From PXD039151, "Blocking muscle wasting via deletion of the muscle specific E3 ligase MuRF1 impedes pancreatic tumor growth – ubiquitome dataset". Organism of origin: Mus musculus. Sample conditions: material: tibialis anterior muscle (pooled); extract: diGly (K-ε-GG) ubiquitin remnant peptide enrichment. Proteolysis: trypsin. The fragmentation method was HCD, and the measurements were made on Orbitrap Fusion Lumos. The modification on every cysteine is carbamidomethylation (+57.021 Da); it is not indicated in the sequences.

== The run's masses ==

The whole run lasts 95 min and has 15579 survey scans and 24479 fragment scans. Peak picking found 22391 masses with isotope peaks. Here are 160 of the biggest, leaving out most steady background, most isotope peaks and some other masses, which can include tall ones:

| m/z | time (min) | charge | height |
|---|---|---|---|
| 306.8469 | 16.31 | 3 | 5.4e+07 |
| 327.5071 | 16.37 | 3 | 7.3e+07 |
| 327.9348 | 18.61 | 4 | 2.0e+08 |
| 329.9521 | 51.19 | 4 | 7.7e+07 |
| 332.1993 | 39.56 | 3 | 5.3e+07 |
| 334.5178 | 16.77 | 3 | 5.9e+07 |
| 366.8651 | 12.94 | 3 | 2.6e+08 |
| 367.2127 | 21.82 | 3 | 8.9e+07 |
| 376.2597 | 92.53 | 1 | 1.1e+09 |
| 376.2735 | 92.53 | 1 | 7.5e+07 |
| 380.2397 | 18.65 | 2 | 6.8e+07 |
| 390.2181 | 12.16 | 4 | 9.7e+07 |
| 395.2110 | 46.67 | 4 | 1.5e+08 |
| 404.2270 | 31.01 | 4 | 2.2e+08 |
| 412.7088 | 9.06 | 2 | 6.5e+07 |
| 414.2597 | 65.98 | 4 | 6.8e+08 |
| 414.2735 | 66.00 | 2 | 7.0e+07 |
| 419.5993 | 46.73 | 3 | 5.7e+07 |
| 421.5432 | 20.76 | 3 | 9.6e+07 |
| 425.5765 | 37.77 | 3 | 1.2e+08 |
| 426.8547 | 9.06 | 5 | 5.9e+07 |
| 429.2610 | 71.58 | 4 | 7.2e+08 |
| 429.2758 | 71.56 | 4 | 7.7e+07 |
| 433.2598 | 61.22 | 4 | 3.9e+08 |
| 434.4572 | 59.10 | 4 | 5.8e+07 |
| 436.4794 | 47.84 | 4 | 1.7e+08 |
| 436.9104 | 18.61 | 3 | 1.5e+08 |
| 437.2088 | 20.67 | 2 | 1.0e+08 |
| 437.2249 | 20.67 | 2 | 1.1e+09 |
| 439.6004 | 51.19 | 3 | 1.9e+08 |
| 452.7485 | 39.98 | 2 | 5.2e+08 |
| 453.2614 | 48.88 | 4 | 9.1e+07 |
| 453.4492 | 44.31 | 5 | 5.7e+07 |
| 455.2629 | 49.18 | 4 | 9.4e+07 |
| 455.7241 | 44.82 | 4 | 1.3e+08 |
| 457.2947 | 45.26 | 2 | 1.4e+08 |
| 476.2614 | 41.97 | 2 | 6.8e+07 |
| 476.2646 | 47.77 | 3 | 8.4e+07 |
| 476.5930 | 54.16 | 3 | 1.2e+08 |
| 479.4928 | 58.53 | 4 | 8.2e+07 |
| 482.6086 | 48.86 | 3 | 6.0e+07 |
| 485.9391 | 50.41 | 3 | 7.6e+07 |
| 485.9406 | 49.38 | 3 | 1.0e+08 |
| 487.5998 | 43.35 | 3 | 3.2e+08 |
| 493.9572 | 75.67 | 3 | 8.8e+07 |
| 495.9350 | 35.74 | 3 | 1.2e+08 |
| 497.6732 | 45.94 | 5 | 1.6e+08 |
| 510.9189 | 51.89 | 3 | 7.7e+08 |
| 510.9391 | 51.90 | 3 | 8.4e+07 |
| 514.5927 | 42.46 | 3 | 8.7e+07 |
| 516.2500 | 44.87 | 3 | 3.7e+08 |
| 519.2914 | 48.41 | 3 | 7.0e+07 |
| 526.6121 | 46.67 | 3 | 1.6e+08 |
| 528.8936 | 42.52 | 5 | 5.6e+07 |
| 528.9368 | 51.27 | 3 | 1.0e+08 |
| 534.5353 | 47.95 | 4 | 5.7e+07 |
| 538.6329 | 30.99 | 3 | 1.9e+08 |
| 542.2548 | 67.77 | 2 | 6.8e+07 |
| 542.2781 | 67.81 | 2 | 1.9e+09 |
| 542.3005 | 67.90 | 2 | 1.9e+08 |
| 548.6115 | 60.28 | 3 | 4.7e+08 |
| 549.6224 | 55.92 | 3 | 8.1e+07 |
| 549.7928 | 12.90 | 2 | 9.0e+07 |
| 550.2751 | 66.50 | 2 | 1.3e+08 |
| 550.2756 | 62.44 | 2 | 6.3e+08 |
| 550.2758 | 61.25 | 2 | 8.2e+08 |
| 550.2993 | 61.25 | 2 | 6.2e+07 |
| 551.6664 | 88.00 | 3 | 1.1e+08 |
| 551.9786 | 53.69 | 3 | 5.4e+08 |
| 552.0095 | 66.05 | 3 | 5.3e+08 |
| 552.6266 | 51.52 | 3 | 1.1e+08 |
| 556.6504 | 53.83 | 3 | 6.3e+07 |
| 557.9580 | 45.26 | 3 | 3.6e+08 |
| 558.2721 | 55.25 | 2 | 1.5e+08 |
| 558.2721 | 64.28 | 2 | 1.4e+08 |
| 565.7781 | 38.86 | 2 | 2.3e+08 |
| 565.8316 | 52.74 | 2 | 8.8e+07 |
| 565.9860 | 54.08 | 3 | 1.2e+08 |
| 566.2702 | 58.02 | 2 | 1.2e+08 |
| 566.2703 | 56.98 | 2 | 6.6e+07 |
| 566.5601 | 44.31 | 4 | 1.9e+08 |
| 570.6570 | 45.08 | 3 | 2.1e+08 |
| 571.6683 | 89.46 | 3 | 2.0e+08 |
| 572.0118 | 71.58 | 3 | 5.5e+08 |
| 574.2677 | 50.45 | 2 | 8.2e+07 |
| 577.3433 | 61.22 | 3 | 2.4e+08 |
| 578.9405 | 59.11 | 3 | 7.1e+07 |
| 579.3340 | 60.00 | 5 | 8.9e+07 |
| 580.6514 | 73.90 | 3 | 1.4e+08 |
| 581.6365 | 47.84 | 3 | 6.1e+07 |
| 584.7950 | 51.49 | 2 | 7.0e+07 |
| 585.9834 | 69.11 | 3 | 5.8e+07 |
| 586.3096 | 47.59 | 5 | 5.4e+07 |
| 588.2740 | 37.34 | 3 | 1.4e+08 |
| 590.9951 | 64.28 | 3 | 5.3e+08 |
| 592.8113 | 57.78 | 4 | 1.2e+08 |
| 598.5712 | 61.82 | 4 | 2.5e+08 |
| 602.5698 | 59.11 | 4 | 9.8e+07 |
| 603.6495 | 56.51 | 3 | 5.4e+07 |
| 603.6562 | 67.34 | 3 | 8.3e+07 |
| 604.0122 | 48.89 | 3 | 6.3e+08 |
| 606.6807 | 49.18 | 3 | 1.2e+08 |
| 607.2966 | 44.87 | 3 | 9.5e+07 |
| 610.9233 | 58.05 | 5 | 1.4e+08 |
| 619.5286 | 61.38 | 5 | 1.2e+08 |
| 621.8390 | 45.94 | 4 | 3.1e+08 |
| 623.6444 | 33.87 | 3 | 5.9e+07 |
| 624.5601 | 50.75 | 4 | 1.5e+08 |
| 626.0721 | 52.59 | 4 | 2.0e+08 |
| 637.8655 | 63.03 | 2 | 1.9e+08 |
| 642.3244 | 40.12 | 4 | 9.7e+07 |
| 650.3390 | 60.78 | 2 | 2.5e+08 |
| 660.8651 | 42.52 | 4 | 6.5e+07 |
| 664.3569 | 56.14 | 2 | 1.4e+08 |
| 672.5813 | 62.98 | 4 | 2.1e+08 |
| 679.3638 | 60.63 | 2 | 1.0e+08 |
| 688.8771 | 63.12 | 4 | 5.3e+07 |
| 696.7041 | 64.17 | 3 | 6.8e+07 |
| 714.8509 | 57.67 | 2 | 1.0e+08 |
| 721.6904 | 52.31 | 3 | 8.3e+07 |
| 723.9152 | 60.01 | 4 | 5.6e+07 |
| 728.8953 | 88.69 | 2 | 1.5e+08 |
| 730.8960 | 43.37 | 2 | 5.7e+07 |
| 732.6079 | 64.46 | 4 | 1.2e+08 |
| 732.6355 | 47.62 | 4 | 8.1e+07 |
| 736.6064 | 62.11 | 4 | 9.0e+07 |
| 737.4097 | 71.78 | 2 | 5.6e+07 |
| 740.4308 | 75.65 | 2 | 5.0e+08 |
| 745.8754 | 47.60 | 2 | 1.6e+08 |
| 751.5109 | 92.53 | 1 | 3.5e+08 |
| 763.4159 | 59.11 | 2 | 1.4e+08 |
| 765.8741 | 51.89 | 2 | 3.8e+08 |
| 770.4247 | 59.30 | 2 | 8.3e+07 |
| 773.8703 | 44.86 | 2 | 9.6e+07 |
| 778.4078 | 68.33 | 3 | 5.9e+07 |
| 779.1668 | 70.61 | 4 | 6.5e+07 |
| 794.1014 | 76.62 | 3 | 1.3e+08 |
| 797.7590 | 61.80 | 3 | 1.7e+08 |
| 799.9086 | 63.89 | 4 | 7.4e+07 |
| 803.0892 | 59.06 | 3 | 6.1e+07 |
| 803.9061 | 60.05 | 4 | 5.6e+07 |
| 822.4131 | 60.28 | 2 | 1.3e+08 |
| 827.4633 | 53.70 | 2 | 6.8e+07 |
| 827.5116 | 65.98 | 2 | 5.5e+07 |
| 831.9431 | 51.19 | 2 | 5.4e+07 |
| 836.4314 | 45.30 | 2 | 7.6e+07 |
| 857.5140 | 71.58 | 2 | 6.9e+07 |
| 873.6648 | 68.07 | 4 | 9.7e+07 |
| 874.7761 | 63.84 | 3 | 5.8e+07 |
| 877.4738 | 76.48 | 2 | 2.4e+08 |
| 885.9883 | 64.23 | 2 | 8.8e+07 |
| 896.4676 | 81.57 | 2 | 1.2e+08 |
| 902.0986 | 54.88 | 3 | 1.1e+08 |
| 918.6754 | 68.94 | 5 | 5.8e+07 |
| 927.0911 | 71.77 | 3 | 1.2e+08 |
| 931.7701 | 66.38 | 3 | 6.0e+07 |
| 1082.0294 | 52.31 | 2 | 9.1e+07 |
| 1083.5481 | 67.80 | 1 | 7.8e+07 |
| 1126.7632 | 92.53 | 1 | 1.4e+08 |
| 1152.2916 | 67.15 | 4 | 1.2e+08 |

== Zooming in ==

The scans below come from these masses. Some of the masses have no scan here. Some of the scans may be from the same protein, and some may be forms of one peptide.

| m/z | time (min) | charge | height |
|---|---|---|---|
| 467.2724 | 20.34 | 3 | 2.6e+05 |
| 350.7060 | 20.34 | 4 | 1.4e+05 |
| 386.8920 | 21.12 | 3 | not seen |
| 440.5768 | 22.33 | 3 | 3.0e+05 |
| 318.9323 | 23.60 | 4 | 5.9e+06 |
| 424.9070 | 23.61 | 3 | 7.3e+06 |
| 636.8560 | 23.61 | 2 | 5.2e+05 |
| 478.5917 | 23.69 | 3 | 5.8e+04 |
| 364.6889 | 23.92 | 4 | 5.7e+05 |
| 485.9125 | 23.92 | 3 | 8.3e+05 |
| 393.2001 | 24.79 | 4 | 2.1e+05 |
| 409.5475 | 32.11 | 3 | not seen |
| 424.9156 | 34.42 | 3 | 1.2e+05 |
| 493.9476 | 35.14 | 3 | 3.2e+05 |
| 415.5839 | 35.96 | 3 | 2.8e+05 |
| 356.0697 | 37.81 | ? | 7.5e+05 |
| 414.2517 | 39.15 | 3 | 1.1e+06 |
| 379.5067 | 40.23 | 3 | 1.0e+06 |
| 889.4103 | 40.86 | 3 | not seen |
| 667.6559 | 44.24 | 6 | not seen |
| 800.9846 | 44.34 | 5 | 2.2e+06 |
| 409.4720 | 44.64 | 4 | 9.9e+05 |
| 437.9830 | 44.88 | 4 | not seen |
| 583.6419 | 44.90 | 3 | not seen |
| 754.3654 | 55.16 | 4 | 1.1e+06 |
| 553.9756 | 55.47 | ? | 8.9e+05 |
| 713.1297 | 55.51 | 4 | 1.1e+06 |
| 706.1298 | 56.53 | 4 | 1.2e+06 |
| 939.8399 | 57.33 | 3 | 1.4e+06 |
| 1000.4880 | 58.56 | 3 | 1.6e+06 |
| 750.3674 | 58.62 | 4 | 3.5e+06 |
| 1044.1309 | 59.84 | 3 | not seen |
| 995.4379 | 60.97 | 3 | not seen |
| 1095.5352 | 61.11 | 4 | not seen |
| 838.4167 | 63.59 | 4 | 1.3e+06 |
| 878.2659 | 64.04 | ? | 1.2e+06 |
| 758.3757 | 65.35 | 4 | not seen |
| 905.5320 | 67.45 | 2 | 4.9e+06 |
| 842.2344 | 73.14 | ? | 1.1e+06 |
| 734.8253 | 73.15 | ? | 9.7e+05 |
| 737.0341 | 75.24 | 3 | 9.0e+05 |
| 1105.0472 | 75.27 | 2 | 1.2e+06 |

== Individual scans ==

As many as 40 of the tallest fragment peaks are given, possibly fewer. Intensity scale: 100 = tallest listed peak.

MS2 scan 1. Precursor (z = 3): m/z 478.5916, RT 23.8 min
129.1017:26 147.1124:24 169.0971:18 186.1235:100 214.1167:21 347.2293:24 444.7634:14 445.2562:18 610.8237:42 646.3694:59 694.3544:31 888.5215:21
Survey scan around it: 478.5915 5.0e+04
Assignments:
a2 186.1235
y6 646.3694
y11++ 610.8237
y1-H2O 129.1017
y3 347.2293
y1 147.1124
y7 888.5215
b2 214.1167
y7++ 444.7634
Call: NVSGSTK(+114.04)AEVTVK
Posterior probability: 90%
Runners-up: n/a

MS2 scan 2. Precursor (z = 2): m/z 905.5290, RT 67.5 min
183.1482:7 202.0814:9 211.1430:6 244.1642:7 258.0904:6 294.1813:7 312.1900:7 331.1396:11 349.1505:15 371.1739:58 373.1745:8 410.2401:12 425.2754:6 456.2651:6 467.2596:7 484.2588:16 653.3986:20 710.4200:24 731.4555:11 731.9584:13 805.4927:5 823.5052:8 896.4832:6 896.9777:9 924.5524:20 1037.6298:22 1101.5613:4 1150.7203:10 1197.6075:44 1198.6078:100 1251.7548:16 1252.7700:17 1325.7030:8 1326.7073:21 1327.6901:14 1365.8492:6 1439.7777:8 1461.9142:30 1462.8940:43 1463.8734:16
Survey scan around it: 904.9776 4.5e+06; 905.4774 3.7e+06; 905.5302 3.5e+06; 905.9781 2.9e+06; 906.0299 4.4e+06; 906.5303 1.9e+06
Assignments:
y14 1461.9142
y7 710.4200
y10 1037.6298
y6 653.3986
y9 924.5524
b3 349.1505
y14++ 13C 731.9584
int(PPSK) 410.2401
y14++ 731.4555
b3-H2O 331.1396
y11 1150.7203
b2 202.0814
y8 823.5052
int(PIT-H2O) 294.1813
y2 244.1642
int(PIT) 312.1900
int(PITI) 425.2754
y8-H2O 805.4927
Call: NSFPITIITLGPPSKPK
Posterior probability: 99%
Runners-up: n/a
Probable second peptide in the scan: CPLLKPWALTFSYGR (2+, m/z 904.98): b2 258.0904, b3 371.1739, b4 484.2588, y10 1197.6075, y11 1325.7030

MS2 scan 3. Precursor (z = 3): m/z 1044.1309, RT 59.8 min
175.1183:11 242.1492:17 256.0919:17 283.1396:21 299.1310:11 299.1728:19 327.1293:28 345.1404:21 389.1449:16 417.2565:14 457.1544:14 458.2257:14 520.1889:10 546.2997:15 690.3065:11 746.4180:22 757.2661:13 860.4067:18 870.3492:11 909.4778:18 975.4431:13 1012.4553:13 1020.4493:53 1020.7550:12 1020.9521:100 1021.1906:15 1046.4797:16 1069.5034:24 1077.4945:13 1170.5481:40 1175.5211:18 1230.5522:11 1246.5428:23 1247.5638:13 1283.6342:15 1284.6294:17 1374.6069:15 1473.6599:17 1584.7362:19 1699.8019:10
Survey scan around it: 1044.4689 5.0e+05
Assignments:
y17++ 13C 1020.9521
y17++ 1020.4493
y8 1170.5481
b4-H2O 327.1293
y7 1069.5034
y5 746.4180
b4 345.1404
y6 909.4778
b3-H2O 256.0919
y9 13C 1284.6294
int(SWD) 389.1449
y9 1283.6342
y3 546.2997
b5 458.2257
y2 417.2565
int(PEDD) 457.1544
y1 175.1183
int(MSWD) 520.1889
Call: ADSAIMSWDIPEDDGGGEITCYSIEK(+114.04)R isolated at M+1
Posterior probability: 90%
Runners-up: n/a

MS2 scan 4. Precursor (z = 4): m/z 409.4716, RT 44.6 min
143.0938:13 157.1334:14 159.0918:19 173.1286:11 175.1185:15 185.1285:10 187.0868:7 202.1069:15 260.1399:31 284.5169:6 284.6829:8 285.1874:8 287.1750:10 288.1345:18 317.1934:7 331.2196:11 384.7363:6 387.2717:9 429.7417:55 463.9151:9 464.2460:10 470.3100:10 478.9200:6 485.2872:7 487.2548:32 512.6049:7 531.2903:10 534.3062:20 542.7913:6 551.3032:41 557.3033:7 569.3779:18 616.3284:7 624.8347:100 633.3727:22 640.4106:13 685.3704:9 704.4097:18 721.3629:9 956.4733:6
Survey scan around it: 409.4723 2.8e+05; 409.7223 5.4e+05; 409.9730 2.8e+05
Assignments:
y10++ 624.8347
y7++ 429.7417
y9++ 551.3032
y8++ 487.2548
int(TW-CO) 260.1399
imm(W) 159.0918
int(TW) 288.1345
y1 175.1185
a2 173.1286
y2 331.2196
y4++ 287.1750
y10-NH3++ 616.3284
y12+++ 512.6049
y9-NH3++ 542.7913
y8-NH3 956.4733
y11+++ 478.9200
Call: VTWFKDGVEIERR
Posterior probability: 99%
Runners-up: n/a

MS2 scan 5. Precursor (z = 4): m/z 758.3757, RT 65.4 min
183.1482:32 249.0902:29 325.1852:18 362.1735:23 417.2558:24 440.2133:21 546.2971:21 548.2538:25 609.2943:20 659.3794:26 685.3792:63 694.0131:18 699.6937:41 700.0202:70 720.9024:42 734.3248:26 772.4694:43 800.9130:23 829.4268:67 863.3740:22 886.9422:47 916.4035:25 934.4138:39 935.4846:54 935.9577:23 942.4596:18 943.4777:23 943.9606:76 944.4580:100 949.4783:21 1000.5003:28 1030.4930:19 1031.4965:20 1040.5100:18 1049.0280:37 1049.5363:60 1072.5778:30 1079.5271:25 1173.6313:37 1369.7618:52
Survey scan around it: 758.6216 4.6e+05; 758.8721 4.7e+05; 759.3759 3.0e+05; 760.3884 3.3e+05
Assignments:
y15++ 13C 944.4580
y15++ 943.9606
y13++ 829.4268
y10++ 685.3792
y17++ 13C 1049.5363
y10 1369.7618
y14++ 886.9422
y5 772.4694
y11++ 720.9024
y17+++ 699.6937
b7 934.4138
y8 1173.6313
y17++ 1049.0280
y7 1072.5778
b2 249.0902
y16++ 1000.5003
y4 659.3794
b5 734.3248
b4 548.2538
b7-H2O 916.4035
y2 417.2558
y12++ 800.9130
b3 362.1735
b6 863.3740
int(PLND) 440.2133
y3 546.2971
int(PLN) 325.1852
y17-NH3++ 1040.5100
Call: M(+15.99)TLWWEAPLNDGCAPVTHYIIEK(+114.04)R
Posterior probability: 90%
Runners-up: n/a

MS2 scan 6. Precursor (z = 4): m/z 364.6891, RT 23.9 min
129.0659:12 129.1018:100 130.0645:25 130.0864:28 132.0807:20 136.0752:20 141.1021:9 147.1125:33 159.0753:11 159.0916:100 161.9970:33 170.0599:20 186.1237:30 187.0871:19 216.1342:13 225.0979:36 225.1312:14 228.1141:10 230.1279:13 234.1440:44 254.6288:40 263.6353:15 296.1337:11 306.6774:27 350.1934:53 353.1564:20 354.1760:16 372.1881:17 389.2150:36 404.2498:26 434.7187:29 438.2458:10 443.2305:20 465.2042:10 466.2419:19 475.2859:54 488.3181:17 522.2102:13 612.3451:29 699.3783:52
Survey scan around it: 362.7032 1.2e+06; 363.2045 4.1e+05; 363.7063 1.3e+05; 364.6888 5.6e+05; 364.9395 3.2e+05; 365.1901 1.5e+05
Assignments:
y1-H2O 129.1018
imm(W) 159.0916
y5 475.2859
y7++ 350.1934
y7 699.3783
y2 234.1440
int(SH) 225.0979
y1 147.1125
b2 186.1237
y8-NH3++ 434.7187
y6 612.3451
y1-NH3 130.0864
y6++ 306.6774
y4 404.2498
y8++ 443.2305
int(SHAG) 353.1564
b4 372.1881
b4-H2O 354.1760
b3-H2O 225.1312
y2-H2O 216.1342
int(AG) 129.0659
int(SHA) 296.1337
Call: GKGEQAWSHAGISK
Posterior probability: 99%
Runners-up: n/a

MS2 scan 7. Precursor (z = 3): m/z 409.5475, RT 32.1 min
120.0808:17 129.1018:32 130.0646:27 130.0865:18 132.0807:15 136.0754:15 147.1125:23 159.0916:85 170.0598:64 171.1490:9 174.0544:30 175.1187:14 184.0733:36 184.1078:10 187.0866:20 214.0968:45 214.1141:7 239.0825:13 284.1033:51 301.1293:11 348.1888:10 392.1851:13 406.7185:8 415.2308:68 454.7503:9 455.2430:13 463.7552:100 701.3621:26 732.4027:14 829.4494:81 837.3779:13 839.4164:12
Assignments:
y9++ 463.7552
imm(W) 159.0916
y8 829.4494
y8++ 415.2308
b2-NH3 284.1033
y1-H2O 129.1018
y1 147.1125
y1-NH3 130.0865
y7 732.4027
y9-NH3++ 455.2430
b2 301.1293
y4 348.1888
y9-H2O++ 454.7503
y8-NH3++ 406.7185
Call: WNPPLRDGGSK
Posterior probability: 99%
Runners-up: n/a

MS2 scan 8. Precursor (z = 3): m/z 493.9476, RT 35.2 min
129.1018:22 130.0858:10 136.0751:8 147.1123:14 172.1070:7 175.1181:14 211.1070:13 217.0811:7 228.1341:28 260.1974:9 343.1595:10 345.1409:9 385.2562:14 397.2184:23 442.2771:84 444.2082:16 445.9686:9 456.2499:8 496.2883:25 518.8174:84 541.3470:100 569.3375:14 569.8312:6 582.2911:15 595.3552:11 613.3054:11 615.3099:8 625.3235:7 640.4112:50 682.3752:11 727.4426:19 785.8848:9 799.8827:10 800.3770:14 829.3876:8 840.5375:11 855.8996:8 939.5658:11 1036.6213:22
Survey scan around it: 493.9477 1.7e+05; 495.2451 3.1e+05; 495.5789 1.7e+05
Assignments:
y5 541.3470
y9++ 518.8174
y4 442.2771
y6 640.4112
b2 228.1341
int(PGK(+114.04)V) 496.2883
int(PGK(+114.04)) 397.2184
y9 1036.6213
b4 444.2082
y1 175.1181
y10++ 569.3375
y3 385.2562
b2-NH3 211.1070
int(PGK(+114.04)VV) 595.3552
y12-NH3++ 682.3752
y8 939.5658
b3 343.1595
int(QDT) 345.1409
int(DT) 217.0811
Call: VQDTPGK(+114.04)VVGPIR
Posterior probability: 99%
Runners-up: n/a

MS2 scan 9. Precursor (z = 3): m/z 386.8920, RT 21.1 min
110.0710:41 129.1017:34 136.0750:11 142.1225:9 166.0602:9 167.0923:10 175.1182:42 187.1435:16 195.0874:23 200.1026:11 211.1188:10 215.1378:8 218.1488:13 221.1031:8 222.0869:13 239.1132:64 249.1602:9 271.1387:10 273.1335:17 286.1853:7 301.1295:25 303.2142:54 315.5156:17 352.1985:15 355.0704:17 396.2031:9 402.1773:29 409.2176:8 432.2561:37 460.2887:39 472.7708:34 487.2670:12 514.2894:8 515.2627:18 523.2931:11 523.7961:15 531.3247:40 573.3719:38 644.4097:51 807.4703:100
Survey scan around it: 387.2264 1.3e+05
Assignments:
y6 807.4703
int(TH) 239.1132
y2 303.2142
y5 644.4097
y1 175.1182
imm(H) 110.0710
y4 531.3247
y3 432.2561
y7++ 472.7708
int(THY) 402.1773
int(HY) 301.1295
b4 515.2627
int(HY-CO) 273.1335
y7+++ 315.5156
a2 187.1435
b3 352.1985
y8++ 13C 523.7961
a4 487.2670
y8++ 523.2931
imm(Y) 136.0750
int(TH-CO) 211.1188
int(TH-H2O) 221.1031
b2 215.1378
y2-NH3 286.1853
Call: ITHYIVEKR
Posterior probability: 99%
Runners-up: n/a

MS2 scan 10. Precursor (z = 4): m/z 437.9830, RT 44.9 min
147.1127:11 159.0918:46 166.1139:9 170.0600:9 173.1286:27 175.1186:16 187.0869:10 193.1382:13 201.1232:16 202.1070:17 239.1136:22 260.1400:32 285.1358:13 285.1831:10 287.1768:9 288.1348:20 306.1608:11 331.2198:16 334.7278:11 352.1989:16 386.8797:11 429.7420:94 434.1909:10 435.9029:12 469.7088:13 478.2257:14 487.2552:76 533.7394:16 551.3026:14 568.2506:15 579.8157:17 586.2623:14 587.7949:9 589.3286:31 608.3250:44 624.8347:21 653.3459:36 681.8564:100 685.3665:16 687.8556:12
Compared with scan 4, this peptide measures about 114.05 Da heavier. The peaks in common include that scan's y1, y2, y4++, y7++ and y8++. Moved by the same mass, divided by the ion's charge: that scan's y9++ to 608.3250, y10++ to 681.8564.
Assignments:
y10++ 681.8564
y7++ 429.7420
y8++ 487.2552
imm(W) 159.0918
y9++ 608.3250
int(TW-CO) 260.1400
a2 173.1286
int(TW) 288.1348
y2 331.2198
b2 201.1232
y5-NH3 685.3665
y1 175.1186
y2++ 166.1139
y4++ 287.1768
Call: VTWFK(+114.04)DGVEIERR
Posterior probability: 99%
Runners-up: n/a

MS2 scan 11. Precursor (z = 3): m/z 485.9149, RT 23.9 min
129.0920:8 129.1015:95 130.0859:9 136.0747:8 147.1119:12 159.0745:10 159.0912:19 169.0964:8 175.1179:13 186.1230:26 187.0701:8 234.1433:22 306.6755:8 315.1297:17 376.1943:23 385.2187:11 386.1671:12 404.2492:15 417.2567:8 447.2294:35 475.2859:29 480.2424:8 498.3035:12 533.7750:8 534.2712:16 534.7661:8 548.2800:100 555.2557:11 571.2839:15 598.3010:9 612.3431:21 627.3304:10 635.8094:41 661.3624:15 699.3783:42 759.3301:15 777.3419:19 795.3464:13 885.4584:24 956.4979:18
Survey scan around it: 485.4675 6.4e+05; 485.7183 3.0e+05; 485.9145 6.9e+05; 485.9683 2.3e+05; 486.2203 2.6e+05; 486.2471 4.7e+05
The same neutral mass as scan 6, at another charge and at about the same time. Shared peaks include scan 6's b2, y1, y2, y4, y5, y6, y6++ and y7.
Assignments:
y1-H2O 129.1015
y7 699.3783
y12++ 635.8094
y5 475.2859
b2 186.1230
y8 885.4584
y2 234.1433
y6 612.3431
imm(W) 159.0912
y9 956.4979
int(GEQ) 315.1297
y10-NH3++ 534.2712
y4 404.2492
b6 571.2839
y1 147.1119
int(GEQA) 386.1671
b11++ 555.2557
int(GE-CO) 159.0745
y11-H2O++ 598.3010
y1-NH3 130.0859
prec-NH3+++ 480.2424
int(GE) 187.0701
y10-H2O++ 533.7750
b2-NH3 169.0964
y6++ 306.6755
Call: GKGEQAWSHAGISK
Posterior probability: 99%
Runners-up: n/a
Probable second peptide in the scan: EDKGTYTITASNR (3+, m/z 485.91): y1 175.1179, y3 376.1943, y4 447.2294, y5 548.2800, y6 661.3624, b7 795.3464

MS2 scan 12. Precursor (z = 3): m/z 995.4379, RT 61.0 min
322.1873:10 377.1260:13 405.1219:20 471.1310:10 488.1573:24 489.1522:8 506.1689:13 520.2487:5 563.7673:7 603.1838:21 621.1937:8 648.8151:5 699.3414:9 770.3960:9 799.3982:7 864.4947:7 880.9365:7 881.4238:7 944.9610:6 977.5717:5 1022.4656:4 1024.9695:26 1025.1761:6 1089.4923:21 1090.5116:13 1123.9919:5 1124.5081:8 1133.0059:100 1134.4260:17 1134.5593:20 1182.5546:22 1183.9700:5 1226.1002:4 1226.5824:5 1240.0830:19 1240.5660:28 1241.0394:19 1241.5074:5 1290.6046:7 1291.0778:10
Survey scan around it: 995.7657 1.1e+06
Assignments:
y19++ 1133.0059
y17++ 1024.9695
b4-H2O 488.1573
y20++ 1182.5546
y18++ 1089.4923
b5-H2O 603.1838
b3 405.1219
y21++ 1240.0830
a3 377.1260
b4 506.1689
y2 322.1873
y12++ 699.3414
y5 770.3960
y19-NH3++ 1124.5081
b5 621.1937
b4-NH3 489.1522
y15++ 880.9365
y14++ 799.3982
y9++ 563.7673
y22++ 1290.6046
y16++ 944.9610
y11++ 648.8151
y8++ 520.2487
y19-H2O++ 1123.9919
y8-NH3 1022.4656
Call: CN(-17.03)FTDVSECQYTVTGLSPGDRYEFR
Posterior probability: 40%
Runners-up: n/a

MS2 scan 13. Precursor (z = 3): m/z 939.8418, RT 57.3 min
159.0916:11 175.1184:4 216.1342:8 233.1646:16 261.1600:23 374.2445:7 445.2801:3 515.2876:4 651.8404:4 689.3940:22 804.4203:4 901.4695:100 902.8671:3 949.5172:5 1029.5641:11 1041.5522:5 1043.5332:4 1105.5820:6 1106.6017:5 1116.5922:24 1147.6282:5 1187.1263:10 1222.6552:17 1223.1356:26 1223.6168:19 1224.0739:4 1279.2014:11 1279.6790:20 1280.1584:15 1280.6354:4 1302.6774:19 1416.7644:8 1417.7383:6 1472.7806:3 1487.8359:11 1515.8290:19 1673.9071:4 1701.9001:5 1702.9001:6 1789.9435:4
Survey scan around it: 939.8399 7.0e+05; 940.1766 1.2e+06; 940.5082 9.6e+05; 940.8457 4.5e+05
Assignments:
y8 901.4695
y10 1116.5922
b2 261.1600
y6 689.3940
b14 1515.8290
y11 1302.6774
y22++ 1222.6552
a2 233.1646
imm(W) 159.0916
y9 1029.5641
y23++ 1279.2014
a14 1487.8359
y21++ 1187.1263
b13 1416.7644
int(SK) 216.1342
b3 374.2445
y20++ 1105.5820
b15 13C 1702.9001
b10 1147.6282
b8 949.5172
y19++ 1041.5522
b15 1701.9001
y7 804.4203
a15 1673.9071
y11++ 651.8404
y1 175.1184
y9++ 515.2876
b4 445.2801
y13 1472.7806
Call: LFIAYQGRPTPTAVWSKPDSNLSIR
Posterior probability: 99%
Runners-up: n/a

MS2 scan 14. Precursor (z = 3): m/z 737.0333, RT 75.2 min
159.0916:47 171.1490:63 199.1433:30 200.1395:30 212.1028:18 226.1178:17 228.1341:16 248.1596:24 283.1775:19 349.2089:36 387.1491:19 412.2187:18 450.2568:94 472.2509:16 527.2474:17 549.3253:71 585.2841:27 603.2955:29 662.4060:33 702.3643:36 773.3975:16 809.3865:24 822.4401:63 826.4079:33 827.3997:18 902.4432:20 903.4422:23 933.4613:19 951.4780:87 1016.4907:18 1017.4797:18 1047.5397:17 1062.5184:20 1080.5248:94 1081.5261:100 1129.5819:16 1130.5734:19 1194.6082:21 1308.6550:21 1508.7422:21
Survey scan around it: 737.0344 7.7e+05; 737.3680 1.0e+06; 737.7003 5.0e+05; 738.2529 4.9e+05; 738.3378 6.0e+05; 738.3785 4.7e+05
Assignments:
y9 13C 1081.5261
y9 1080.5248
y4 450.2568
y8 951.4780
y5 549.3253
y7 822.4401
a2 171.1490
imm(W) 159.0916
y3 349.2089
b6 702.3643
y6 662.4060
int(NL-CO) 200.1395
b2 199.1433
b5 603.2955
b5-H2O 585.2841
y2 248.1596
b8 13C 903.4422
y9-H2O 1062.5184
b8 902.4432
y8-H2O 933.4613
b9 1016.4907
b4 472.2509
b7 773.3975
b10 1129.5819
int(NL) 228.1341
Call: VVWSMVAENLEECIVTTTK
Posterior probability: 99%
Runners-up: n/a

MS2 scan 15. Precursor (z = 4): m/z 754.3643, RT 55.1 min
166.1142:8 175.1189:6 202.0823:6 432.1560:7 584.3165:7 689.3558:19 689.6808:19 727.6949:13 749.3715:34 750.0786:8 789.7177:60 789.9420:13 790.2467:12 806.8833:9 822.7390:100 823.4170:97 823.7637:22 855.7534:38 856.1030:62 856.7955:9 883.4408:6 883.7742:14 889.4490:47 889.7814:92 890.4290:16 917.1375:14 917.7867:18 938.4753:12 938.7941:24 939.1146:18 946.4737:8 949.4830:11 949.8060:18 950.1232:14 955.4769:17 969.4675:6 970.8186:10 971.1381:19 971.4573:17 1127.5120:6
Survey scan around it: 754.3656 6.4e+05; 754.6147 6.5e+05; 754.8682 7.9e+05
Assignments:
y21+++ 822.7390
y23+++ 13C 889.7814
y20+++ 789.7177
y23+++ 889.4490
y22+++ 855.7534
y13++ 749.3715
y18+++ 689.3558
y17++ 955.4769
y19+++ 727.6949
y24+++ 938.4753
y14++ 806.8833
y2++ 166.1142
y17-H2O++ 946.4737
y9++ 584.3165
b4-H2O 432.1560
y1 175.1189
b2 202.0823
Call: NSM(+15.99)TVVWDRPTVDGGSEINGYFLERR
Posterior probability: 99%
Runners-up: n/a

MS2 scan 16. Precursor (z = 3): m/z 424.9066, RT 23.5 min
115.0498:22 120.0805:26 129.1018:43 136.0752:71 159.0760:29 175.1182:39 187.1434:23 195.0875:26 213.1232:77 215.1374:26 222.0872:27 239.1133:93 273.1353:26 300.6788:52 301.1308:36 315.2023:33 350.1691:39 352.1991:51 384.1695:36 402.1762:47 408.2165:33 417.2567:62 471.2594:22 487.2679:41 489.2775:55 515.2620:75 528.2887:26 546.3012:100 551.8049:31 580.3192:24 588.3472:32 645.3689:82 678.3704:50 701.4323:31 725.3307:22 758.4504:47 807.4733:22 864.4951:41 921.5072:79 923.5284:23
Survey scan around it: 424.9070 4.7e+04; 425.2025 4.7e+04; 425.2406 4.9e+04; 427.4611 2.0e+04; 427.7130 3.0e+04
Against scan 9, the neutral mass is about 114.04 Da heavier. Recurring here: that scan's b2, b3, b4 and y1. Moved by the same mass: that scan's y2 to 417.2567, y3 to 546.3012, y4 to 645.3689, y5 to 758.4504, y6 to 921.5072.
Assignments:
y3 546.3012
int(TH) 239.1133
y4 645.3689
y6 921.5072
b4 515.2620
imm(Y) 136.0752
y2 417.2567
b3 352.1991
y5 758.4504
int(THY) 402.1762
a4 487.2679
y1 175.1182
int(THY-H2O) 384.1695
int(HY) 301.1308
b2 215.1374
y3-H2O 528.2887
int(HY-CO) 273.1353
y8++ 580.3192
a2 187.1434
int(VEK(+114.04)) 471.2594
Call: ITHYIVEK(+114.04)R
Posterior probability: 99%
Runners-up: n/a

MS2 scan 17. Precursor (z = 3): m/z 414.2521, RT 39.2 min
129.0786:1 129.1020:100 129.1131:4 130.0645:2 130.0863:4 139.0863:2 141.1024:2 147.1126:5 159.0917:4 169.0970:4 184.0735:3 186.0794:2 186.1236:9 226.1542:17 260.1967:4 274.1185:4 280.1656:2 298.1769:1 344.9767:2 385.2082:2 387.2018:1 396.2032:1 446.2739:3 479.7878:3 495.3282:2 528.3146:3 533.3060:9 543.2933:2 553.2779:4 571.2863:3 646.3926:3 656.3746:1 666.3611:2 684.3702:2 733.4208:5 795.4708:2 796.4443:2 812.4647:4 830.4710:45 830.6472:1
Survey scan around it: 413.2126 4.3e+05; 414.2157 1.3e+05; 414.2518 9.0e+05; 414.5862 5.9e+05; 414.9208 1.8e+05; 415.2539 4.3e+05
Assignments:
y1-H2O 129.1020
y7 830.4710
y4 533.3060
b2 186.1236
y6 733.4208
y1 147.1126
b2-NH3 169.0970
imm(W) 159.0917
y2 260.1967
y1-NH3 130.0863
y7-H2O 812.4647
y3 446.2739
y8++ 479.7878
int(PSISW) 571.2863
y9++ 528.3146
y5 646.3926
int(PSISWL) 684.3702
int(PSIS) 385.2082
b8 795.4708
b6++ 298.1769
int(ISW) 387.2018
Call: GKPKPSISWLK
Posterior probability: 99%
Runners-up: n/a

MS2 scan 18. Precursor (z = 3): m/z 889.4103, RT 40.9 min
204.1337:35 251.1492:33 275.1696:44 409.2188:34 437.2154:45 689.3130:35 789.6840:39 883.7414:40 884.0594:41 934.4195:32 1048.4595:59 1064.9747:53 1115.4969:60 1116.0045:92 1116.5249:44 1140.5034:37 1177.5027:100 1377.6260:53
Assignments:
y10 1177.5027
y20++ 13C 1116.0045
y20++ 1115.4969
y9 1048.4595
y12 1377.6260
y19++ 1064.9747
b4 437.2154
y3 275.1696
prec-NH3+++ 883.7414
y2 204.1337
y12++ 689.3130
a4 409.2188
int(IH) 251.1492
y8 934.4195
Call: ADIHTTDSFSTLTVENCNRNDAGK
Posterior probability: 90%
Runners-up: n/a

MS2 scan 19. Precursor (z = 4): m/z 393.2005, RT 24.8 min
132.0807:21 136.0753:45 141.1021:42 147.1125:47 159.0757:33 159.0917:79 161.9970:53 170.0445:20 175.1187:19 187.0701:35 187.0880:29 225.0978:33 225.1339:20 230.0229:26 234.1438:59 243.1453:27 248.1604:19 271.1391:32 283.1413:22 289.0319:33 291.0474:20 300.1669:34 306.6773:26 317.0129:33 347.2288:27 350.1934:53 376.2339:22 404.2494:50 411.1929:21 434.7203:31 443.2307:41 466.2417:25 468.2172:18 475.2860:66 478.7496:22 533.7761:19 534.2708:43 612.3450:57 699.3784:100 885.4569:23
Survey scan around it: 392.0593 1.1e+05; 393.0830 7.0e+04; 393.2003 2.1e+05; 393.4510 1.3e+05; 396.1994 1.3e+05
Compared with scan 6, this peptide measures about 114.05 Da heavier. Recurring here: scan 6's y2, y4, y5, y6, y6++, y7, y7++ and y8++. Moved by the same mass: scan 6's b2 to 300.1669.
Assignments:
y7 699.3784
imm(W) 159.0917
y5 475.2860
y2 234.1438
y6 612.3450
y7++ 350.1934
y4 404.2494
y1 147.1125
y10-NH3++ 534.2708
y8++ 443.2307
int(GE) 187.0701
b2 300.1669
int(GE-CO) 159.0757
int(SH) 225.0978
y8-NH3++ 434.7203
y3 347.2288
y6++ 306.6773
y8 885.4569
b2-NH3 283.1413
y9++ 478.7496
y10-H2O++ 533.7761
b4-H2O 468.2172
Call: GK(+114.04)GEQAWSHAGISK
Posterior probability: 99%
Runners-up: n/a

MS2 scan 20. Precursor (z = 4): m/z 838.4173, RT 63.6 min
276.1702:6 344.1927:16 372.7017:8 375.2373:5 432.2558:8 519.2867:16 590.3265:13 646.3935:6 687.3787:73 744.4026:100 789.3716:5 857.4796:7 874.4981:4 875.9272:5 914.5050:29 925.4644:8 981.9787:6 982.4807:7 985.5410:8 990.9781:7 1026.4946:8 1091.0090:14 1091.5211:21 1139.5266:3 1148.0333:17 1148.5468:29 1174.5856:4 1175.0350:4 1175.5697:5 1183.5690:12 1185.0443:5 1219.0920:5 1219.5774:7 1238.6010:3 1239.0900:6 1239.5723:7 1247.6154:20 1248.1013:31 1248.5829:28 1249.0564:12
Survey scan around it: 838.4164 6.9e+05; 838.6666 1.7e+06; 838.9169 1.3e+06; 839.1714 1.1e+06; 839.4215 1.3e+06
Assignments:
y8 744.4026
y7 687.3787
y10 914.5050
b20++ 1148.0333
y5 519.2867
y7++ 344.1927
b19++ 1091.0090
y6 590.3265
b21++ 1183.5690
b18++ 1026.4946
b16++ 925.4644
y11 985.5410
y4 432.2558
y8++ 372.7017
b17-NH3++ 982.4807
y9 857.4796
b17++ 990.9781
b6 646.3935
y24++ 1239.0900
b17-H2O++ 981.9787
b2 276.1702
b3 375.2373
b21+++ 789.3716
b15++ 875.9272
b22++ 1219.0920
b8 874.4981
b21-NH3++ 1175.0350
b23-H2O++ 1238.6010
b20-NH3++ 1139.5266
Call: FKVTGLVEGNEYEFHVMAENAAGIGPASGISR
Posterior probability: 99%
Runners-up: n/a

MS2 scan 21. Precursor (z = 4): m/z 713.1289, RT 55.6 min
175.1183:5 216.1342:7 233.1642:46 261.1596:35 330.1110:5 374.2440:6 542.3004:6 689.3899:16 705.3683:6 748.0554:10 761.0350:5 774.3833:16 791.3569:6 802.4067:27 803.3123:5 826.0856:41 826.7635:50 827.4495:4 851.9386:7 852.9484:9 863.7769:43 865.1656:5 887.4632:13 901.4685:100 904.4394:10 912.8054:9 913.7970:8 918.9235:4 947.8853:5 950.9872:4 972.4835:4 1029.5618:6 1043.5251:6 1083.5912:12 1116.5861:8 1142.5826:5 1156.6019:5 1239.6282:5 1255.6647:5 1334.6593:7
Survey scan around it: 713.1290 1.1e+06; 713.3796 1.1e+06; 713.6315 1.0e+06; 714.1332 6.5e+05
Against scan 13, the neutral mass is about 31.98 Da heavier. The peaks in common include that scan's b2, b3, y1, y6, y8, y9 and y10. Moved by the same mass: that scan's y11 to 1334.6593.
Assignments:
y8 901.4685
a2 233.1642
y23+++ 863.7769
y22+++ 826.0856
b2 261.1596
y21+++ 802.4067
y6 689.3899
y20+++ 748.0554
y24+++ 912.8054
y10 1116.5861
y15++ 851.9386
y11 1334.6593
int(SK) 216.1342
y19+++ 705.3683
b3 374.2440
y9 1029.5618
y1 175.1183
y17++ 950.9872
Call: LFIAYQGRPTPTAVW(+31.99)SKPDSNLSIR
Posterior probability: 90%
Runners-up: n/a

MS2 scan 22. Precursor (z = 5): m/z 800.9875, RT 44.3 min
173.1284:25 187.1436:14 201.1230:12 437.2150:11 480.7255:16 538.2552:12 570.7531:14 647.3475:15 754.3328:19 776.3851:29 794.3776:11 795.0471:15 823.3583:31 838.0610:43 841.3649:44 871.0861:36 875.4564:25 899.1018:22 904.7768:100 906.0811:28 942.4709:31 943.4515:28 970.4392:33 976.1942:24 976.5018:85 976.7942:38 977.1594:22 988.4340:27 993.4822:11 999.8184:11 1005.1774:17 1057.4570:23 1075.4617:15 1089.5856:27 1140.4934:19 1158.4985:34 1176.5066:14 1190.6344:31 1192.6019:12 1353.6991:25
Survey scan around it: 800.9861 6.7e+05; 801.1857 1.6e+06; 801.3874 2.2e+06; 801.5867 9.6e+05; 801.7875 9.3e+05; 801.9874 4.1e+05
Assignments:
y24+++ 904.7768
y9 976.5018
b8 841.3649
y22+++ 838.0610
y23+++ 871.0861
b11-H2O 1158.4985
b8-H2O 823.3583
y25+++ 942.4709
y11 1190.6344
y7 776.3851
b9 988.4340
y10 1089.5856
y8 875.4564
y12 1353.6991
int(TV-CO) 173.1284
b10-H2O 1057.4570
b7 754.3328
b10 1075.4617
y21+++ 795.0471
y6 647.3475
b11 1176.5066
b5 538.2552
int(TV) 201.1230
b4 437.2150
Call: ADIHTTDSFSTLTVENCNRNDAGKYTLTVENNSGKK
Posterior probability: 99%
Runners-up: n/a

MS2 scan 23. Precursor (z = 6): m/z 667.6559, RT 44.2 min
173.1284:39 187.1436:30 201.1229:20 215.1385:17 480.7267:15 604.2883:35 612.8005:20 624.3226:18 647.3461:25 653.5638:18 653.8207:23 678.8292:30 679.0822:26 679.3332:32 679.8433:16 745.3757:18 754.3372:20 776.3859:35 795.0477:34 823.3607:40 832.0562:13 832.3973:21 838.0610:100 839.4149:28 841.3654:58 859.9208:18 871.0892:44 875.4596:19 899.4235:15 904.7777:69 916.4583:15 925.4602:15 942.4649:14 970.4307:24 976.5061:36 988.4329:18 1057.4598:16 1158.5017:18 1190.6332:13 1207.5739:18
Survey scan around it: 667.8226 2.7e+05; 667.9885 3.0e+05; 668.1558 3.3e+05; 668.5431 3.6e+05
Same neutral mass as scan 22, in a different charge state and at about the same time. Recurring here: scan 22's y8, y9, y11, y21+++, y22+++, y23+++, y24+++ and y25+++.
Assignments:
y22+++ 838.0610
y24+++ 904.7777
b8 841.3654
y23+++ 871.0892
b8-H2O 823.3607
int(TV-CO) 173.1284
y9 976.5061
y7 776.3859
y21+++ 795.0477
int(TL-CO) 187.1436
y6 647.3461
b9-H2O 970.4307
int(TV) 201.1229
b7 754.3372
y8 875.4596
b9 988.4329
b11-H2O 1158.5017
int(TL) 215.1385
b10-H2O 1057.4598
y25+++ 942.4649
y11 1190.6332
Call: ADIHTTDSFSTLTVENCNRNDAGKYTLTVENNSGKK
Posterior probability: 90%
Runners-up: n/a

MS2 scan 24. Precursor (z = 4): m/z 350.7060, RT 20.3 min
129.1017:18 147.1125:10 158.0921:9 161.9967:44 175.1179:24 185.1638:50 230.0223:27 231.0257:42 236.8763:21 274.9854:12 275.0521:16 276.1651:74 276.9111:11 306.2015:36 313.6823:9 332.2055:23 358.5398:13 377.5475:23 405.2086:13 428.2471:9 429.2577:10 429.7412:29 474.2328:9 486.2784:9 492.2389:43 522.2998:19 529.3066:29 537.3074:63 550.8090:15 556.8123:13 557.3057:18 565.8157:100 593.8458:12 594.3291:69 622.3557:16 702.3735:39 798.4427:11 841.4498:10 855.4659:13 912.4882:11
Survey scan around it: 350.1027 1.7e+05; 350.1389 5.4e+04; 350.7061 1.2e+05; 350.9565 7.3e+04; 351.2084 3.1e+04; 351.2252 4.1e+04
Assignments:
y2 276.1651
y9++ 594.3291
a2 185.1638
y4 492.2389
y6 702.3735
y7++ 429.7412
y1 175.1179
y8++ 550.8090
y3 405.2086
y7-NH3 841.4498
int(SK(+114.04)R) 486.2784
y4-H2O 474.2328
y1-NH3 158.0921
Call: VISK(+114.04)RPISETR
Posterior probability: 99%
Runners-up: n/a

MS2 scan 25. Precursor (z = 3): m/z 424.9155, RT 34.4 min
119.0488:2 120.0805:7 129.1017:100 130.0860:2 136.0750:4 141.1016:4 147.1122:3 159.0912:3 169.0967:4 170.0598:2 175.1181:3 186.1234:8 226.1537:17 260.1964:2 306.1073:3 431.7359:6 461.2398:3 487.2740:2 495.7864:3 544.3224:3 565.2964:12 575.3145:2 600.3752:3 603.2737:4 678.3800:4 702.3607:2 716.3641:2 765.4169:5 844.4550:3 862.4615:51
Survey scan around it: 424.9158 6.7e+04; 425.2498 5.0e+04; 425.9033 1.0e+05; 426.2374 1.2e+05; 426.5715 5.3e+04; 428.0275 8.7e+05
Compared with scan 17, the neutral mass is about 31.99 Da heavier. Shared peaks include that scan's b2, y1 and y2. Moved by the same mass, divided by the ion's charge: that scan's y4 to 565.2964, y5 to 678.3800, y6 to 765.4169, y7 to 862.4615, y8++ to 495.7864.
Assignments:
y1-H2O 129.1017
y7 862.4615
int(KP) 226.1537
y4 565.2964
b2 186.1234
y7++ 431.7359
y6 765.4169
b2-NH3 169.0967
y5 678.3800
int(PSISW(+31.99)) 603.2737
y7-H2O 844.4550
y8++ 495.7864
y3-NH3 461.2398
y1 147.1122
imm(W) 159.0912
int(SW(+31.99)) 306.1073
y8-NH3++ 487.2740
y1-NH3 130.0860
y2 260.1964
int(PSISW(+31.99)L) 716.3641
Call: GKPKPSISW(+31.99)LK
Posterior probability: 90%
Runners-up: n/a

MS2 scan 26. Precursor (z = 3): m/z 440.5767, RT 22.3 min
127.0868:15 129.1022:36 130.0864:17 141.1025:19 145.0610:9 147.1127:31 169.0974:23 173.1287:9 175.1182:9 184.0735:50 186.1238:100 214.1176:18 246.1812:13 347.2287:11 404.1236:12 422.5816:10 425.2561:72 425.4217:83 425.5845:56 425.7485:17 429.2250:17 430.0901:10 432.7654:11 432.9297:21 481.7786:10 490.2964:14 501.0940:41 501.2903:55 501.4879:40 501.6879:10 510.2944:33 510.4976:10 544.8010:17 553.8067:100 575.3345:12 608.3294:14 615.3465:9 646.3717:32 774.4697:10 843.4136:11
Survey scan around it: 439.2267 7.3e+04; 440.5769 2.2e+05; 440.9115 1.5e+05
Against scan 1, the neutral mass is about 114.04 Da lighter. Shared peaks include scan 1's b2, y1, y3 and y6. Moved by the same mass, divided by the ion's charge: that scan's y7 to 774.4697, y11++ to 553.8067.
Assignments:
a2 186.1238
y11++ 553.8067
y10-H2O++ 501.2903
y1-H2O 129.1022
y10++ 510.2944
y6 646.3717
y1 147.1127
b2 214.1176
y1-NH3 130.0864
y11-H2O++ 544.8010
y2 246.1812
y5 575.3345
y3 347.2287
y9++ 481.7786
y7 774.4697
int(SG) 145.0610
Call: NVSGSTKAEVTVK
Posterior probability: 99%
Runners-up: n/a

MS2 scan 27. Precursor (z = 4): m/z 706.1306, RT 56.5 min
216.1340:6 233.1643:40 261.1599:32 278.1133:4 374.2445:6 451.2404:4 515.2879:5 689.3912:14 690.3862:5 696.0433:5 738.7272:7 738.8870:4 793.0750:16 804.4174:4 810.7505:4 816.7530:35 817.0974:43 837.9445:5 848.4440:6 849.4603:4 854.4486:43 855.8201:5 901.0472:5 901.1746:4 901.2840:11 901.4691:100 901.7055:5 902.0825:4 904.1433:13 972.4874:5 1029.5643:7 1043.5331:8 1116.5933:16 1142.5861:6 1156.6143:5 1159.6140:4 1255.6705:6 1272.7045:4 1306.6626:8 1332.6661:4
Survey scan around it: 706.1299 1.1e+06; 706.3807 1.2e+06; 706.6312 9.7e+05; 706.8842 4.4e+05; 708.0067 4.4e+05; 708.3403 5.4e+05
Compared with scan 13, the neutral mass is about 3.99 Da heavier. The peaks in common include scan 13's b2, b3, y6, y7, y8, y9, y9++ and y10. Moved by the same mass: that scan's y11 to 1306.6626.
Assignments:
y8 901.4691
y23+++ 854.4486
a2 233.1643
y22+++ 816.7530
b2 261.1599
y10 1116.5933
y21+++ 793.0750
y6 689.3912
y11 1306.6626
y9 1029.5643
y20+++ 738.7272
int(SK) 216.1340
b3 374.2445
y9++ 515.2879
y15++ 837.9445
y19+++ 696.0433
y7 804.4174
y8++ 451.2404
y13++ 738.8870
int(W(+3.99)S) 278.1133
Call: LFIAYQGRPTPTAVW(+3.99)SKPDSNLSIR
Posterior probability: 90%
Runners-up: n/a

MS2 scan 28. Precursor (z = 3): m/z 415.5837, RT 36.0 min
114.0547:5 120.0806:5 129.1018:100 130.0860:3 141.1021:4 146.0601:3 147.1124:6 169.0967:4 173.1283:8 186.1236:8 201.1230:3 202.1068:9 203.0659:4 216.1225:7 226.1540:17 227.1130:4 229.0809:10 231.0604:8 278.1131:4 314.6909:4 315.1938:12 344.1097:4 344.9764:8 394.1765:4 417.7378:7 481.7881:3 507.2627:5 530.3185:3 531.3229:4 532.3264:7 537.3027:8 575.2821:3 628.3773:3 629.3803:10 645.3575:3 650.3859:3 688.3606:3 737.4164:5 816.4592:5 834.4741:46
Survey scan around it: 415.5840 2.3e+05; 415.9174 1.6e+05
Relative to scan 17, the neutral mass is about 3.99 Da heavier. Shared peaks include that scan's b2 and y1. Moved by the same mass, divided by the ion's charge: scan 17's y4 to 537.3027, y5 to 650.3859, y6 to 737.4164, y7 to 834.4741, y8++ to 481.7881.
Assignments:
y1-H2O 129.1018
y7 834.4741
b2 186.1236
y4 537.3027
y7++ 417.7378
y1 147.1124
y6 737.4164
y7-H2O 816.4592
b2-NH3 169.0967
y1-NH3 130.0860
int(PSISW(+3.99)) 575.2821
y5 650.3859
y8++ 481.7881
y9++ 530.3185
Call: GKPKPSISW(+3.99)LK
Posterior probability: 85%
Runners-up: n/a

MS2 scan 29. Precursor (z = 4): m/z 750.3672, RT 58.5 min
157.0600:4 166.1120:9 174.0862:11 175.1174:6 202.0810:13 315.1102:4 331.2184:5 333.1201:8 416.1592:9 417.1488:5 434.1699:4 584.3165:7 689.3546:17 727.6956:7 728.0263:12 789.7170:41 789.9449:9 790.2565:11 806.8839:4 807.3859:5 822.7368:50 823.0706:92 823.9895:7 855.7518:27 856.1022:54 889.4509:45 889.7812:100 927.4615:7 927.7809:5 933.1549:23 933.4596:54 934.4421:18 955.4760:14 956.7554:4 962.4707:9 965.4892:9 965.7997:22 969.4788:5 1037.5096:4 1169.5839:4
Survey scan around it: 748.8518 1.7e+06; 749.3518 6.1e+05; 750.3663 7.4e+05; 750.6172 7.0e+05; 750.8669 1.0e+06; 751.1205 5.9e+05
Against scan 15, the neutral mass is about 15.99 Da lighter. Shared peaks include that scan's y14++, y17++, y18+++, y19+++, y20+++, y21+++, y22+++ and y23+++.
Assignments:
y23+++ 13C 889.7812
y21+++ 13C 823.0706
y21+++ 822.7368
y23+++ 889.4509
y20+++ 789.7170
y22+++ 855.7518
y18+++ 689.3546
y17++ 955.4760
b2 202.0810
y19+++ 13C 728.0263
a2 174.0862
b4-H2O 416.1592
y2++ 166.1120
b3 333.1201
y19+++ 727.6956
y9++ 584.3165
y1 175.1174
b4-NH3 417.1488
y14++ 13C 807.3859
y2 331.2184
b3-H2O 315.1102
y8-NH3 1037.5096
b4 434.1699
y14++ 806.8839
Call: NSMTVVWDRPTVDGGSEINGYFLERR
Posterior probability: 90%
Runners-up: n/a

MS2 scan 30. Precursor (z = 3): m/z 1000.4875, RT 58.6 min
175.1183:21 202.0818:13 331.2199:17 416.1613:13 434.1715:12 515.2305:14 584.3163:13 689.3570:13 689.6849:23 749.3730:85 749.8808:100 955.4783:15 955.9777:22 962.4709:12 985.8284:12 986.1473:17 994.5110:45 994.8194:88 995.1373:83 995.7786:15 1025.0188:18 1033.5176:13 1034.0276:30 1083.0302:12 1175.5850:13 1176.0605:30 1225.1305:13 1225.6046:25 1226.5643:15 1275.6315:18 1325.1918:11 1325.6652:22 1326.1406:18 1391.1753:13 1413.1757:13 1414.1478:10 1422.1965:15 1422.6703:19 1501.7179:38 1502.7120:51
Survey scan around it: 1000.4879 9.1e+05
Assignments:
y13++ 13C 749.8808
y13++ 749.3730
b13 13C 1502.7120
b13 1501.7179
y18++ 13C 1034.0276
y17++ 13C 955.9777
y1 175.1183
y18-NH3++ 1025.0188
y2 331.2199
y17++ 955.4783
b5-H2O 515.2305
b2 202.0818
b4-H2O 416.1613
y18++ 1033.5176
y9++ 584.3163
b4 434.1715
Call: NSMTVVWDRPTVDGGSEINGYFLERR isolated at M+1
Posterior probability: 40%
Runners-up: n/a

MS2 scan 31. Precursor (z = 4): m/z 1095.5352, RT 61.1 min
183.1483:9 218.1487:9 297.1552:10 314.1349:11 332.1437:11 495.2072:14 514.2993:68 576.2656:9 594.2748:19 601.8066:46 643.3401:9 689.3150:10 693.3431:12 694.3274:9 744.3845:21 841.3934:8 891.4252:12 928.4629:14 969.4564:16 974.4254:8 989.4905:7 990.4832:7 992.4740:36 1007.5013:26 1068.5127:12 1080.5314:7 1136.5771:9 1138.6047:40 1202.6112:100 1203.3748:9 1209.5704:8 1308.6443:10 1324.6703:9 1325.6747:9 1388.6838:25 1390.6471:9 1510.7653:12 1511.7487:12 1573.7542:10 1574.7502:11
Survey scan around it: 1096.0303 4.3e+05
Assignments:
y11 1202.6112
y5 514.2993
y11++ 601.8066
y11-CH4SO 1138.6047
y9 992.4740
b9 1007.5013
y13 1388.6838
y7 744.3845
b5 594.2748
b4 495.2072
b6 693.3431
y8 891.4252
y15 13C 1574.7502
b3-H2O 314.1349
b3 332.1437
y15 1573.7542
int(PAQ) 297.1552
int(PITM(+15.99)TE) 689.3150
y6 643.3401
y13-CH4SO 13C 1325.6747
b5-H2O 576.2656
y2 218.1487
y13-CH4SO 1324.6703
b20-H2O++ 1136.5771
b9-NH3 990.4832
b9-H2O 989.4905
Call: TTEYVVSNLKPGVNYYFQVSAVNCAGQGEPITM(+15.99)TEPAQAK isolated at M+1
Posterior probability: 85%
Runners-up: n/a

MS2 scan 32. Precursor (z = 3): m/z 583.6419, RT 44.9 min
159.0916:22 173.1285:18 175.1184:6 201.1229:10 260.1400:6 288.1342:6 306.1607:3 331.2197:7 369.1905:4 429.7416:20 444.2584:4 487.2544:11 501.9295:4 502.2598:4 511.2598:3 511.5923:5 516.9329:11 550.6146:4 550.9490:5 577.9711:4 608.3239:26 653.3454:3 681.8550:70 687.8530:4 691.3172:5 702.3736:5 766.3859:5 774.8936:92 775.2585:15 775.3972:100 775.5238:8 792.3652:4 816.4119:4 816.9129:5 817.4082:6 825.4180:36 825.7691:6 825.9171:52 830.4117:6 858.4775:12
Same neutral mass as scan 10, at another charge and at about the same time. The peaks in common include scan 10's b2, y1, y2, y7++, y8++, y9++ and y10++.
Assignments:
y11++ 13C 775.3972
y11++ 774.8936
y10++ 681.8550
y12++ 13C 825.9171
y12++ 825.4180
y9++ 608.3239
imm(W) 159.0916
y7++ 429.7416
a2 173.1285
y7 858.4775
y11+++ 516.9329
y8++ 487.2544
b2 201.1229
y2 331.2197
int(TW-CO) 260.1400
y1 175.1184
y12-NH3++ 13C 817.4082
int(TW) 288.1342
y12-NH3++ 816.9129
int(WFK(+114.04)D) 691.3172
y12+++ 13C 550.9490
y11-NH3++ 766.3859
y12-H2O++ 816.4119
y12+++ 550.6146
b3-H2O 369.1905
Call: VTWFK(+114.04)DGVEIERR
Posterior probability: 99%
Runners-up: n/a

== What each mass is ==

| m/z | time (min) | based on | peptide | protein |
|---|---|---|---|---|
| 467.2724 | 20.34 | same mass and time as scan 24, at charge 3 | VISK(+114.04)RPISETR | Ttn |
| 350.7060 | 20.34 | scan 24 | VISK(+114.04)RPISETR | Ttn |
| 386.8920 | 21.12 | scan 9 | ITHYIVEKR | Ttn |
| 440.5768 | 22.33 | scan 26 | NVSGSTKAEVTVK | Ttn |
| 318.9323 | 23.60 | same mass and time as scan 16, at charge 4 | ITHYIVEK(+114.04)R | Ttn |
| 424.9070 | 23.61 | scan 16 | ITHYIVEK(+114.04)R | Ttn |
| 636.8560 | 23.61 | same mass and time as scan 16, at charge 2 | ITHYIVEK(+114.04)R | Ttn |
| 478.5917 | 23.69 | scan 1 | NVSGSTK(+114.04)AEVTVK | Ttn |
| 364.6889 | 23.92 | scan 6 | GKGEQAWSHAGISK | Ttn |
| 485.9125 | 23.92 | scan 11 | GKGEQAWSHAGISK | Ttn |
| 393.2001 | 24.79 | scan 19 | GK(+114.04)GEQAWSHAGISK | Ttn |
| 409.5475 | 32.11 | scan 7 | WNPPLRDGGSK | Ttn |
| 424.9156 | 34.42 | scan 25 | GKPKPSISW(+31.99)LK | Ttn |
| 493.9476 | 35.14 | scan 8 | VQDTPGK(+114.04)VVGPIR | Ttn |
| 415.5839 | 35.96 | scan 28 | GKPKPSISW(+3.99)LK | Ttn |
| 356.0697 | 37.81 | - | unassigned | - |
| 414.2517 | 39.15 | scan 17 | GKPKPSISWLK | Ttn |
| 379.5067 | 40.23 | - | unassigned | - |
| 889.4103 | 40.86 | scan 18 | ADIHTTDSFSTLTVENCNRNDAGK | Ttn |
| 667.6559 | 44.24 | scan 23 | ADIHTTDSFSTLTVENCNRNDAGKYTLTVENNSGKK | Ttn |
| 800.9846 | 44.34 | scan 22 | ADIHTTDSFSTLTVENCNRNDAGKYTLTVENNSGKK | Ttn |
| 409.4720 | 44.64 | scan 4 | VTWFKDGVEIERR | Ttn |
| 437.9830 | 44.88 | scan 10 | VTWFK(+114.04)DGVEIERR | Ttn |
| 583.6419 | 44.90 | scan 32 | VTWFK(+114.04)DGVEIERR | Ttn |
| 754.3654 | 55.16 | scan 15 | NSM(+15.99)TVVWDRPTVDGGSEINGYFLERR | Ttn |
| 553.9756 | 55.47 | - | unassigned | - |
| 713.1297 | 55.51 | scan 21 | LFIAYQGRPTPTAVW(+31.99)SKPDSNLSIR | Ttn |
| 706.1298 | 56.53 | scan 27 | LFIAYQGRPTPTAVW(+3.99)SKPDSNLSIR | Ttn |
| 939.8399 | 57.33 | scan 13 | LFIAYQGRPTPTAVWSKPDSNLSIR | Ttn |
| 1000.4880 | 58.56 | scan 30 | NSMTVVWDRPTVDGGSEINGYFLERR isolated at M+1 (only a guess) | Ttn, if the peptide is right |
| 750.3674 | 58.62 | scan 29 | NSMTVVWDRPTVDGGSEINGYFLERR | Ttn |
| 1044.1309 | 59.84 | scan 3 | ADSAIMSWDIPEDDGGGEITCYSIEK(+114.04)R isolated at M+1 | Ttn |
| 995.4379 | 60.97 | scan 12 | CN(-17.03)FTDVSECQYTVTGLSPGDRYEFR (only a guess) | Ttn, if the peptide is right |
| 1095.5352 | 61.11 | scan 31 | TTEYVVSNLKPGVNYYFQVSAVNCAGQGEPITM(+15.99)TEPAQAK isolated at M+1 | Ttn |
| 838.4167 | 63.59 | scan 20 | FKVTGLVEGNEYEFHVMAENAAGIGPASGISR | Ttn |
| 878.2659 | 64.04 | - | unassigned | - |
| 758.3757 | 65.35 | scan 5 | M(+15.99)TLWWEAPLNDGCAPVTHYIIEK(+114.04)R | Ttn |
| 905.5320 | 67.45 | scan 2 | NSFPITIITLGPPSKPK | Ttn |
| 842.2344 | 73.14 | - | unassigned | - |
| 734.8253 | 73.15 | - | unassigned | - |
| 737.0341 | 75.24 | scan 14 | VVWSMVAENLEECIVTTTK | Ttn |
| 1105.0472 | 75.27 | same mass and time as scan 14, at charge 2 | VVWSMVAENLEECIVTTTK | Ttn |

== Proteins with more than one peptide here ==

- Scans 1, 2, 3, 4, 5, 6, 7, 8, 9, 10, 11, 13, 14, 15, 16, 17, 18, 19, 20, 21, 22, 23, 24, 25, 26, 27, 28, 29, 31 and 32: 18 peptides of Titin (Ttn, A2ASS6). These scans cover residues 28787-28795, 28800-28818, 28869-28894, 29013-29052, 29292-29305, 29378-29388, 29434-29450, 29460-29486, 29664-29674, 29779-29791, 29824-29849, 29858-29881, 29990-30032 and 30166-30226 of its 35213 residues. Scans 12 and 30 may belong here too.